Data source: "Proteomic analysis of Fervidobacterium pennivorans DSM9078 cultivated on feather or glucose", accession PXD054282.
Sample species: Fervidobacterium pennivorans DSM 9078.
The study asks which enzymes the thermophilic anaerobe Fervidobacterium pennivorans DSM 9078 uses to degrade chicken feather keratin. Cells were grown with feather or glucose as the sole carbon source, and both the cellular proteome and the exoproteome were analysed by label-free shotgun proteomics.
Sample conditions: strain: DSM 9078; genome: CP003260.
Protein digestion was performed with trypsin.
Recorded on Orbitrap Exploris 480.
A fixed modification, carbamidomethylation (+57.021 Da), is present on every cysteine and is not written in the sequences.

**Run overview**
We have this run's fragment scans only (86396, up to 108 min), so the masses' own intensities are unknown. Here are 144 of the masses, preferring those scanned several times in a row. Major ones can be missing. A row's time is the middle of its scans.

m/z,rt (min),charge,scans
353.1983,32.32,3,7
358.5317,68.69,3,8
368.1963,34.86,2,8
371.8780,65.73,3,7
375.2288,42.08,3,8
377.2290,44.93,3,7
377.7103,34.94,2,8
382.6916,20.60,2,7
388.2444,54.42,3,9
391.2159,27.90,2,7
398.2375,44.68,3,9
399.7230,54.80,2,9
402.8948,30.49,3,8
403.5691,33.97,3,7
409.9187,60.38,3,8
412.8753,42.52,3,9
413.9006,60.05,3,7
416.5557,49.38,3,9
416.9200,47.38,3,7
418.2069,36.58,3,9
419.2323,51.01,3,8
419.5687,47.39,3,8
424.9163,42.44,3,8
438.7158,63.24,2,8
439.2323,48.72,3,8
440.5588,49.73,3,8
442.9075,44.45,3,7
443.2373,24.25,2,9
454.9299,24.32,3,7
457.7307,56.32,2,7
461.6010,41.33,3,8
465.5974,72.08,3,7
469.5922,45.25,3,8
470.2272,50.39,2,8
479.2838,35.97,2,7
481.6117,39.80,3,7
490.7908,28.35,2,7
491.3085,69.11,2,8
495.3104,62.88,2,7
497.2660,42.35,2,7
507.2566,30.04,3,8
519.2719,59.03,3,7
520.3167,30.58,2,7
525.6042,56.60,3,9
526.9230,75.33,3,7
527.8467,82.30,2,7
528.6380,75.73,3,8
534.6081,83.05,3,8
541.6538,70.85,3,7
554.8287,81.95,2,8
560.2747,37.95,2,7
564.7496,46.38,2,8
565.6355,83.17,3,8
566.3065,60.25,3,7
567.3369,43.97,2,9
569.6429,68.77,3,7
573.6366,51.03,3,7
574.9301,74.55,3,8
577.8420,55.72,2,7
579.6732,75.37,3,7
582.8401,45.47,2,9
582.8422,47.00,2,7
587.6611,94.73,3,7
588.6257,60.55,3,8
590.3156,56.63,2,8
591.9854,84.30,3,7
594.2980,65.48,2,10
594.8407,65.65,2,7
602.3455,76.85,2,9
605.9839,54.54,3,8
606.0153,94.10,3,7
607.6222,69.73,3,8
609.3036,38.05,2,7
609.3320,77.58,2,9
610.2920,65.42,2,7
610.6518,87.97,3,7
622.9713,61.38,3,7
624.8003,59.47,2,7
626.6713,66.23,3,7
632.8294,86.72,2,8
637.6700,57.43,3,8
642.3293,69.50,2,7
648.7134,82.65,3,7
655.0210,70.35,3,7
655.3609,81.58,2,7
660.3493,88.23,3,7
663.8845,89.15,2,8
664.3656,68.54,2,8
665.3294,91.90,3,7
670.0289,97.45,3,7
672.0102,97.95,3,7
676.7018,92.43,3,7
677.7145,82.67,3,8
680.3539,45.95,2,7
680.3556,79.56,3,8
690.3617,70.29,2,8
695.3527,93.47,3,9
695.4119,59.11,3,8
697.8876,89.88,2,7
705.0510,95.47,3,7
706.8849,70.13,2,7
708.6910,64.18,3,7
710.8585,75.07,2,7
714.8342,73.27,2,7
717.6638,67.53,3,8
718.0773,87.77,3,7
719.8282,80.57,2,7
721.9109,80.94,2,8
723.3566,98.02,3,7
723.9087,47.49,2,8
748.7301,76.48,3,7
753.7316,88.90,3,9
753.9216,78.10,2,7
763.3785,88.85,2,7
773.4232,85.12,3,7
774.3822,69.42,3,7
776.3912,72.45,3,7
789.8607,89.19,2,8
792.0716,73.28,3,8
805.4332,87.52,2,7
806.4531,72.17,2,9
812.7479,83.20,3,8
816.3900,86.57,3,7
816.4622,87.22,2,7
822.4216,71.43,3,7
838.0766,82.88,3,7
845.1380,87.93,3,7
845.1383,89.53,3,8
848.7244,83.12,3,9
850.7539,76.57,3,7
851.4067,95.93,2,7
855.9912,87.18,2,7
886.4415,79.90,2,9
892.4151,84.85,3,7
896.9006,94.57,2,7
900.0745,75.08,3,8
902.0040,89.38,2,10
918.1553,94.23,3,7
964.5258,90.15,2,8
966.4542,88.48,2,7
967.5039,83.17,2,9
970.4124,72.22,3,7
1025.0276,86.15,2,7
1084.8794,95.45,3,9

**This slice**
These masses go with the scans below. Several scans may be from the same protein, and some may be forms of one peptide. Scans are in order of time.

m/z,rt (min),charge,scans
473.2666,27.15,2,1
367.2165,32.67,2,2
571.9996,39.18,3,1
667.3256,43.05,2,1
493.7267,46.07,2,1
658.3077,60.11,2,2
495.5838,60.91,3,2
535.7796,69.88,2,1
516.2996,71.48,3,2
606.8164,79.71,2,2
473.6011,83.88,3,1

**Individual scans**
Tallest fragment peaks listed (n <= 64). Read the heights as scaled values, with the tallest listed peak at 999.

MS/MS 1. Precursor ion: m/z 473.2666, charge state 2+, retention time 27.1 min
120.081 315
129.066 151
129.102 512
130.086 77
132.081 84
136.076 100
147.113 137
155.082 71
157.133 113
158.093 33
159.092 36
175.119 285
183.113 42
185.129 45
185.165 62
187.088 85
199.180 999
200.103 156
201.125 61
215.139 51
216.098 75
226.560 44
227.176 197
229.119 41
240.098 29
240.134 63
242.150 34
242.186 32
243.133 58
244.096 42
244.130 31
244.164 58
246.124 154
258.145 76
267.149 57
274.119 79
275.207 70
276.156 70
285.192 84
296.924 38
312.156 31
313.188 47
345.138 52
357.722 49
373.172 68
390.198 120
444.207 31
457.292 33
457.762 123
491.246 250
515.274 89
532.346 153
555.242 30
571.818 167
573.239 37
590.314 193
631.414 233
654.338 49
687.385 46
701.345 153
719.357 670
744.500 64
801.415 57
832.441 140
Identified fragments: a2 (199.180) | y6 (719.357) | y1-H2O (129.102) | y4 (491.246) | b2 (227.176) | y5 (590.314) | y4^2 (246.124) | y6-H2O (701.345) | y7 (832.441) | y1 (147.113) | y3 (390.198) | y1-NH3 (130.086) | y2-H2O (258.145) | internal TN (216.098) | y2 (276.156) | y3-NH3 (373.172) | internal VT (201.125) | internal IE (243.133) | internal TNE (345.138) | internal IE-CO (215.139) | internal VT-H2O (183.113) | internal EV (229.119) | internal EVTN (444.207)
Assignment: LIEVTNEK (confident, 99%)

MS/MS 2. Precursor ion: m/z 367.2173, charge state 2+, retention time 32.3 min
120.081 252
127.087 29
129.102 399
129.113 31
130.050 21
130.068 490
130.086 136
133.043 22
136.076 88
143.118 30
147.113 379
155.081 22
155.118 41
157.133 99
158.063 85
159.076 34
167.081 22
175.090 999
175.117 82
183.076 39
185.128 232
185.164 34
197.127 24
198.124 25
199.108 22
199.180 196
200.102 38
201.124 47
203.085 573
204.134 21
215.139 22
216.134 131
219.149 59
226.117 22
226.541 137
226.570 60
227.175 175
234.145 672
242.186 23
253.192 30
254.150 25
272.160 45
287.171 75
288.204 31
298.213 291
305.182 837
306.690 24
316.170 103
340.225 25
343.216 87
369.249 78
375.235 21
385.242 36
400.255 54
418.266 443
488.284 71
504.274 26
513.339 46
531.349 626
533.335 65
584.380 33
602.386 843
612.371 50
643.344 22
Identified fragments: a2 (175.090) | y6 (602.386) | y3 (305.182) | y2 (234.145) | y5 (531.349) | b2 (203.085) | y4 (418.266) | y1-H2O (129.102) | y1 (147.113) | internal ALI (298.213) | internal AL (185.128) | internal LI-CO (199.180) | internal LI (227.175) | y1-NH3 (130.086) | y2-H2O (216.134) | b3 (316.170) | internal AL-CO (157.133) | internal ALIA (369.249) | y3-H2O (287.171) | y4-H2O (400.255) | y4-NH3^2 (201.124) | y5-H2O (513.339) | internal IAS (272.160) | internal LIAS (385.242) | internal AS (159.076) | y6-H2O (584.380) | internal IAS-H2O (254.150)
Assignment: MALIASK (confident, 99%)

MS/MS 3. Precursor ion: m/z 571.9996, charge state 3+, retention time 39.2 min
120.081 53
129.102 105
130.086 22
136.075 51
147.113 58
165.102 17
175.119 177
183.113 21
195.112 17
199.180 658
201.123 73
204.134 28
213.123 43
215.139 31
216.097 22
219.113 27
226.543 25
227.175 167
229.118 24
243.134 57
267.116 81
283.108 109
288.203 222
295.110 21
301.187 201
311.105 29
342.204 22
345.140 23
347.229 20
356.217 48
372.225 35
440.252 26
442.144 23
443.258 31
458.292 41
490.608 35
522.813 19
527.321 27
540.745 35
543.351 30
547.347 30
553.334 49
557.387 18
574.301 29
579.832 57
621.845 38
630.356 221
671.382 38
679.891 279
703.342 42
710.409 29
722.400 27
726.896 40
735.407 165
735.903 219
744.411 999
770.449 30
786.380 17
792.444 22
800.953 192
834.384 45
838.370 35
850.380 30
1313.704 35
Identified fragments: y12^2 (744.411) | a2 (199.180) | y11^2 (679.891) | y10^2 (630.356) | y12-NH3^2 (735.903) | y13^2 (800.953) | y1 (175.119) | b2 (227.175) | y12-H2O^2 (735.407) | internal VT (201.123) | internal IE (243.134) | y9^2 (579.832) | b3 (356.217) | y7^2 (458.292) | y11-NH3^2 (671.382) | y10-NH3^2 (621.845) | internal IE-CO (215.139) | internal EV (229.118) | internal TNE (345.140) | internal IEV (342.204) | internal TN (216.097) | y13-NH3^2 (792.444) | internal VT-H2O (183.113) | y8^2 (522.813) | y4 (557.387)
Assignment: LIEVTNEKTEILRR (confident, 99%)
Likely co-fragmented peptide: M[Oxidation]YMEMAAPGK (2+), giving y1 (147.113) | y2 (204.134) | y3 (301.187) | b2 (311.105) | y4 (372.225) | b3 (442.144) | y5 (443.258) | y6 (574.301) | y7 (703.342) | y8 (834.384)

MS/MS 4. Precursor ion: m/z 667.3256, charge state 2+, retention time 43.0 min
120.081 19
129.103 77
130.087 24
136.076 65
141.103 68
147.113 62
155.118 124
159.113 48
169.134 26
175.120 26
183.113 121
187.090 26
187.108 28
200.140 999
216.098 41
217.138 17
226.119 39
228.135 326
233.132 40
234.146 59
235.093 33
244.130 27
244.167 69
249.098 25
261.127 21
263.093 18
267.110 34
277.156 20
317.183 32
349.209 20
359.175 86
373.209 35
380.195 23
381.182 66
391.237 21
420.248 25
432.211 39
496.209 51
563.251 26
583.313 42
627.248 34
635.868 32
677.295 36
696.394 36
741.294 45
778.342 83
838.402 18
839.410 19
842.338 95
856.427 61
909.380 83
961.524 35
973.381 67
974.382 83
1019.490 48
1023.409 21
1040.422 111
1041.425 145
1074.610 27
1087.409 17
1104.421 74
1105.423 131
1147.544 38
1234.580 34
Identified fragments: y1-H2O (129.103) | Imm-Y (136.076) | y1 (147.113) | y7 (856.427) | y8 (1019.490) | a2 (159.113) | y5 (583.313) | b3-H2O (226.119) | y10 (1147.544) | y6 (696.394) | y11 (1234.580) | b2 (187.108) | b3 (244.130) | y4 (420.248) | y1-NH3 (130.087) | y3 (349.209)
Assignment: VSGAYCIYATTK (fairly confident, 90%)
Likely co-fragmented peptide: NIMMTNMDM[Oxidation]SK (2+), giving b2 (228.135) | y2 (234.146) | b3 (359.175) | y3 (381.182) | y4 (496.209) | y5 (627.248) | y6 (741.294) | y7 (842.338) | y8 (973.381) | y9 (1104.421)

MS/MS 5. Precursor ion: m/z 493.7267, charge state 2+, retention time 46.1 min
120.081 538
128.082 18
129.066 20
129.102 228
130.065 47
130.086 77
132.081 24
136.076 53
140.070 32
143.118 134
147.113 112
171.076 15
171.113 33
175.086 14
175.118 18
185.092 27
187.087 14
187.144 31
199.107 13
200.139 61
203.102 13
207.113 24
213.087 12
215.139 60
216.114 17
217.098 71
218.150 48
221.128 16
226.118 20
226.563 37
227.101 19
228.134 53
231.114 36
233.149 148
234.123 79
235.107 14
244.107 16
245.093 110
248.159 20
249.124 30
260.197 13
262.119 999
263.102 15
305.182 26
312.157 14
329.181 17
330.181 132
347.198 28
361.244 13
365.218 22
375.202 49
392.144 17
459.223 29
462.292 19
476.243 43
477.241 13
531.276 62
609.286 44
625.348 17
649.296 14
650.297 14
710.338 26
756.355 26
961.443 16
Identified fragments: Imm-F (120.081) | y1-H2O (129.102) | y1 (147.113) | y1-NH3 (130.086) | y2-H2O (200.139) | y2 (218.150) | y4 (476.243) | a2 (249.124) | y3 (347.198) | y6 (710.338) | y3-H2O (329.181) | y5^2 (312.157)
Assignment: EFSFEEAK (fairly confident, 95%)

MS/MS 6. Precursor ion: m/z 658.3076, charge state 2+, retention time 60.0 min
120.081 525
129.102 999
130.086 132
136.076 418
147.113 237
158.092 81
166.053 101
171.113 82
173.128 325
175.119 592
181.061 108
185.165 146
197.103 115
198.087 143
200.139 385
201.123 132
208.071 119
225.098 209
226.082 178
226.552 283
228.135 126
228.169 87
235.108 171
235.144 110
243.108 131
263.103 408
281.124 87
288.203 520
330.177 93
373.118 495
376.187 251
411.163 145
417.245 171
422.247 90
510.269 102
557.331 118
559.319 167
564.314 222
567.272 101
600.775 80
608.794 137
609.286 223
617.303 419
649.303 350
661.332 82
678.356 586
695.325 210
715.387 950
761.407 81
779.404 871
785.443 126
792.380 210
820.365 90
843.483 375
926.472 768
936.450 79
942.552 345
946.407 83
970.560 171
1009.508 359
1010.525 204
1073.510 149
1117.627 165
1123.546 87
Identified fragments: y6 (779.404) | y7 (926.472) | y1 (175.119) | y5 (678.356) | Imm-F (120.081) | y2 (288.203) | b3-NH3 (373.118) | y8-CH4SO (1009.508) | prec-H2O^2 (649.303) | y4 (564.314) | b2-H2O (225.098) | b2-NH3 (226.082) | y3 (417.245) | y8 (1073.510) | b2 (243.108) | y9-CH4SO (1123.546) | y5-NH3 (661.332) | y1-NH3 (158.092)
Assignment: QNM[Oxidation]FTNFEIR (confident, 99%)

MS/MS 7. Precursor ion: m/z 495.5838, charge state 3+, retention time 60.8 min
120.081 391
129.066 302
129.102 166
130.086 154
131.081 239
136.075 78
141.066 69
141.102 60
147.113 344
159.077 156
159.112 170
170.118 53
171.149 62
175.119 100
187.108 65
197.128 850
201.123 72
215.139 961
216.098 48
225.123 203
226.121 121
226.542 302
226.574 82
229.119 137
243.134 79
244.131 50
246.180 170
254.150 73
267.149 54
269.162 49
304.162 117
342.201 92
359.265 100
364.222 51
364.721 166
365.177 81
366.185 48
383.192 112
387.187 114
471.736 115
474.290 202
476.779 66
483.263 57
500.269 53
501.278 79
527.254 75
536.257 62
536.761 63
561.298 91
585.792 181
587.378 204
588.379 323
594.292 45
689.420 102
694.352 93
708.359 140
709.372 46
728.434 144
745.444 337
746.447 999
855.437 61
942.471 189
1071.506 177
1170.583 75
Identified fragments: Imm-F (120.081) | b2 (129.066) | y7 (942.471) | y9^2 (585.792) | y8 (1071.506) | y5 (708.359) | y2 (304.162) | y7^2 (471.736) | internal KEE (387.187) | y1 (175.119) | y4 (561.298) | y9 (1170.583) | y8-H2O^2 (527.254) | y8^2+i (536.761) | y8^2 (536.257) | y6 (855.437) | b3 (216.098)
Assignment: AGSVVESFFKEER (confident, 99%)
Likely co-fragmented peptide: EIGTLDLVK (2+), giving y1 (147.113) | b2 (243.134) | y2 (246.180) | y3 (359.265) | y4 (474.290) | y5 (587.378) | y7 (745.444)

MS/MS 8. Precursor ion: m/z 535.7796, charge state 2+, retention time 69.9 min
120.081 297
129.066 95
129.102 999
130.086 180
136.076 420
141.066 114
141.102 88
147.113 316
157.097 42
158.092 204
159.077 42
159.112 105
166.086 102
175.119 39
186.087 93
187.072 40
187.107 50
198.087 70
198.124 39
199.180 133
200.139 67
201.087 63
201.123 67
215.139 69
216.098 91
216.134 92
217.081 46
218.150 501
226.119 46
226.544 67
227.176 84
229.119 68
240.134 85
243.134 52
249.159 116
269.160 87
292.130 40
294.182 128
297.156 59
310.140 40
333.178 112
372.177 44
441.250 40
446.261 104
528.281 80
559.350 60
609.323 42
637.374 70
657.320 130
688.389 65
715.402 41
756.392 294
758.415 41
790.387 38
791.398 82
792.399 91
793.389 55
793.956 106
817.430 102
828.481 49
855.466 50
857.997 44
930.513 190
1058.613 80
Relative to scan 7, the neutral mass is about 414.18 Da lighter. The peaks in common include that scan's b2 and b3. Shifted by that mass: that scan's y4 to 147.113 (y1 here), y5 to 294.182 (y2 here), y6 to 441.250 (y3 here), y7 to 528.281 (y4 here), y8 to 657.320 (y5 here).
Identified fragments: y1-H2O (129.102) | y1 (147.113) | Imm-F (120.081) | y6 (756.392) | y1-NH3 (130.086) | y5 (657.320) | y2 (294.182) | b2 (129.066) | b3 (216.098) | y4 (528.281) | b3-H2O (198.087) | b4-H2O (297.156) | y7 (855.466) | y3 (441.250)
Assignment: AGSVVESFFK (confident, 99%)

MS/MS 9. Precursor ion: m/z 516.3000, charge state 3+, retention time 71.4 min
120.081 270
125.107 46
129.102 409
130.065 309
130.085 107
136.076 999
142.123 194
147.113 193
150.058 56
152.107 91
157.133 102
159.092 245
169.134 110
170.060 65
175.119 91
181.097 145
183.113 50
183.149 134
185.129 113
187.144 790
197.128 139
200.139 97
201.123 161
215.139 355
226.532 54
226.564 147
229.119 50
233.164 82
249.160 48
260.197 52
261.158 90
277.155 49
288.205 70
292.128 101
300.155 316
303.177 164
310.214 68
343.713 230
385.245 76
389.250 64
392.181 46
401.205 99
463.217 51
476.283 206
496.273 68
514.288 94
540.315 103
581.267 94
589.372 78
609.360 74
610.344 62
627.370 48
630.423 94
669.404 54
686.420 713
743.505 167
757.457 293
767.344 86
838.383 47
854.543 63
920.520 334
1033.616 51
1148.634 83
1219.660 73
Identified fragments: Imm-Y (136.076) | a2 (187.144) | y6 (686.420) | y1-H2O (129.102) | b2 (215.139) | y8 (920.520) | internal LAD (300.155) | y7 (757.457) | y6^2 (343.713) | y4 (476.283) | y1 (147.113) | internal IS (201.123) | b2-H2O (197.128) | internal LA (185.129) | y1-NH3 (130.085) | internal PISNK (540.315) | internal LA-CO (157.133) | internal TLAD (401.205) | b5 (514.288) | y10 (1148.634) | y5 (589.372) | b6-H2O (609.360) | y11 (1219.660) | b5-H2O (496.273) | b3-H2O (310.214) | y3 (389.250) | y11^2 (610.344) | internal ADIY (463.217) | internal DI (229.119) | internal IS-H2O (183.113) | internal IY (277.155) | internal IY-CO (249.160) | b6 (627.370) | internal DIY (392.181)
Assignment: LTLADIYAPISNKK (confident, 99%)

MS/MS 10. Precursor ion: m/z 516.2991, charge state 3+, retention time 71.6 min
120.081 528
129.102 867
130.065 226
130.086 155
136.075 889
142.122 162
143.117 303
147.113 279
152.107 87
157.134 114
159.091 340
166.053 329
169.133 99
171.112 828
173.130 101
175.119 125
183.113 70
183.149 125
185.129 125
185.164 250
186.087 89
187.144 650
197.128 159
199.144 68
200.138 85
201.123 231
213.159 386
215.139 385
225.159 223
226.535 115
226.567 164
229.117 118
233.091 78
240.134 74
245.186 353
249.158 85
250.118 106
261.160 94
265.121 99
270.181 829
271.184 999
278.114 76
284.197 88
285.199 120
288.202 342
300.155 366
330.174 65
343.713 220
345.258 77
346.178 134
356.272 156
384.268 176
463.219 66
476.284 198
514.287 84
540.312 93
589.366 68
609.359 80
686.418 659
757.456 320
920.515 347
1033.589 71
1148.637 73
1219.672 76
Same precursor as scan 9 and at about the same time. Recurring here: scan 9's y4, y5, y6, y6^2, y7, y8, y10 and y11.
Identified fragments: Imm-Y (136.075) | y1-H2O (129.102) | y6 (686.418) | a2 (187.144) | b2 (215.139) | internal LAD (300.155) | y8 (920.515) | y7 (757.456) | y1 (147.113) | y6^2 (343.713) | y4 (476.284) | b2-H2O (197.128) | y1-NH3 (130.086) | internal PISNK (540.312) | b5 (514.287) | b6-H2O (609.359) | y11 (1219.672) | y10 (1148.637) | y5 (589.366) | internal ADIY (463.219)
Assignment: LTLADIYAPISNKK (confident, 99%)

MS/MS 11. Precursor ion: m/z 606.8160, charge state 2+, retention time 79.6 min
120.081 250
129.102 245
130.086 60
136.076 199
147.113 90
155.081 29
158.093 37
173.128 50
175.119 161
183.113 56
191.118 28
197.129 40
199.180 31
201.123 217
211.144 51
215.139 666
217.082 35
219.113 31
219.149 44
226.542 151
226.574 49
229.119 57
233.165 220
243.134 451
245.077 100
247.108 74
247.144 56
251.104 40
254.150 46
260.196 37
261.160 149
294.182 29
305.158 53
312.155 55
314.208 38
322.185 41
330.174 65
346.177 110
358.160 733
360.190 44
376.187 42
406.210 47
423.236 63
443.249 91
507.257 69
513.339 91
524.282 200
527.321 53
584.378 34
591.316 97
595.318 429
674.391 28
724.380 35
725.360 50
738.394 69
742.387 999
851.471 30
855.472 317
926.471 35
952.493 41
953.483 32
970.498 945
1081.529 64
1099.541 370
Identified fragments: y6 (742.387) | y8 (970.498) | b3 (358.160) | a2 (215.139) | b2 (243.134) | y5 (595.318) | y9 (1099.541) | y7 (855.472) | Imm-F (120.081) | internal IF-CO (233.165) | internal DI-CO (201.123) | y4 (524.282) | y1 (175.119) | internal IF (261.160) | internal ED (245.077) | y4-NH3 (507.257) | y9-H2O (1081.529) | y3 (423.236) | internal DI (229.119) | y2-NH3 (305.158) | y6-NH3 (725.360) | y3-NH3 (406.210) | internal DIF (376.187) | y8-H2O (952.493) | y2 (322.185) | y1-NH3 (158.093) | internal ED-CO (217.082) | y6-H2O (724.380) | internal FA (219.113) | internal FA-CO (191.118)
Assignment: IEDIFATTFR (confident, 99%)

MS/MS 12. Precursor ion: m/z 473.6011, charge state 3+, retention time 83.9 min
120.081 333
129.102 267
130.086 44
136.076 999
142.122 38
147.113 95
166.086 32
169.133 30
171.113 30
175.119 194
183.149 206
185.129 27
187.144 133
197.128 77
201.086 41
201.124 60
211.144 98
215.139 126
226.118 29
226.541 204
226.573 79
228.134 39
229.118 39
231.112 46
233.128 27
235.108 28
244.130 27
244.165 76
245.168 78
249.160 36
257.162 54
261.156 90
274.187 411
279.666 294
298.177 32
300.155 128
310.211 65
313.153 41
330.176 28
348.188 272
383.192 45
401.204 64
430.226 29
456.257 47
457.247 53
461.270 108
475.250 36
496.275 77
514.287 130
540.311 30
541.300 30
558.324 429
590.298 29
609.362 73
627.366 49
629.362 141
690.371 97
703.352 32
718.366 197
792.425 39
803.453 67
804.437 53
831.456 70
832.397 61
Compared with scan 10, this peptide measures about 128.09 Da lighter. Recurring here: scan 10's b2, b5 and y1. Moved by the same mass, divided by the ion's charge: scan 10's y4 to 348.188 (y3 here), y5 to 461.270 (y4 here), y6 to 558.324 (y5 here), y6^2 to 279.666 (y5^2 here), y7 to 629.362 (y6 here).
Identified fragments: Imm-Y (136.076) | y5 (558.324) | y5^2 (279.666) | y3 (348.188) | y1-H2O (129.102) | internal PI-CO (183.149) | y6 (629.362) | a2 (187.144) | b5 (514.287) | internal LAD (300.155) | b2 (215.139) | y4 (461.270) | internal PI (211.144) | y1 (147.113) | y2 (261.156) | b2-H2O (197.128) | b5-H2O (496.275) | b6-H2O (609.362) | b3-H2O (310.211) | internal TLAD (401.204) | internal IS (201.124) | b6 (627.366) | y1-NH3 (130.086) | internal DI (229.118) | y7 (792.425) | internal PIS (298.177) | y3-NH3^2 (166.086) | y5-H2O (540.311) | y5-NH3 (541.300) | y3-H2O (330.176) | internal YA (235.108) | y2-NH3 (244.130) | internal LA (185.129)
Assignment: LTLADIYAPISNK (confident, 99%)

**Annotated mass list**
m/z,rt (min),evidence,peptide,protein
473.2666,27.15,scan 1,LIEVTNEK,Oligoendopeptidase F (H9UDJ5)
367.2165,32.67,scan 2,MALIASK,Oligoendopeptidase F (H9UDJ5)
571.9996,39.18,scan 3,LIEVTNEKTEILRR,Oligoendopeptidase F (H9UDJ5)
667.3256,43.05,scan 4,VSGAYCIYATTK,Oligoendopeptidase F (H9UDJ5)
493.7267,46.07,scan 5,EFSFEEAK,Oligoendopeptidase F (H9UDJ5)
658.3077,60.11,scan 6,QNM[Oxidation]FTNFEIR,Oligoendopeptidase F (H9UDJ5)
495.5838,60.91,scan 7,AGSVVESFFKEER,Oligoendopeptidase F (H9UDJ5)
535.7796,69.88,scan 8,AGSVVESFFK,Oligoendopeptidase F (H9UDJ5)
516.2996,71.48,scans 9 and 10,LTLADIYAPISNKK,Oligoendopeptidase F (H9UDJ5)
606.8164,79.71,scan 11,IEDIFATTFR,Oligoendopeptidase F (H9UDJ5)
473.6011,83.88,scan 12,LTLADIYAPISNK,Oligoendopeptidase F (H9UDJ5)

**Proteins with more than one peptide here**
- Scans 1, 2, 3, 4, 5, 6, 7, 8, 9, 10, 11 and 12: 11 peptides of Oligoendopeptidase F (Ferpe_1520, H9UDJ5). These scans cover residues 253-266, 279-292, 294-301, 315-327, 337-348 and 420-446 of its 578 residues.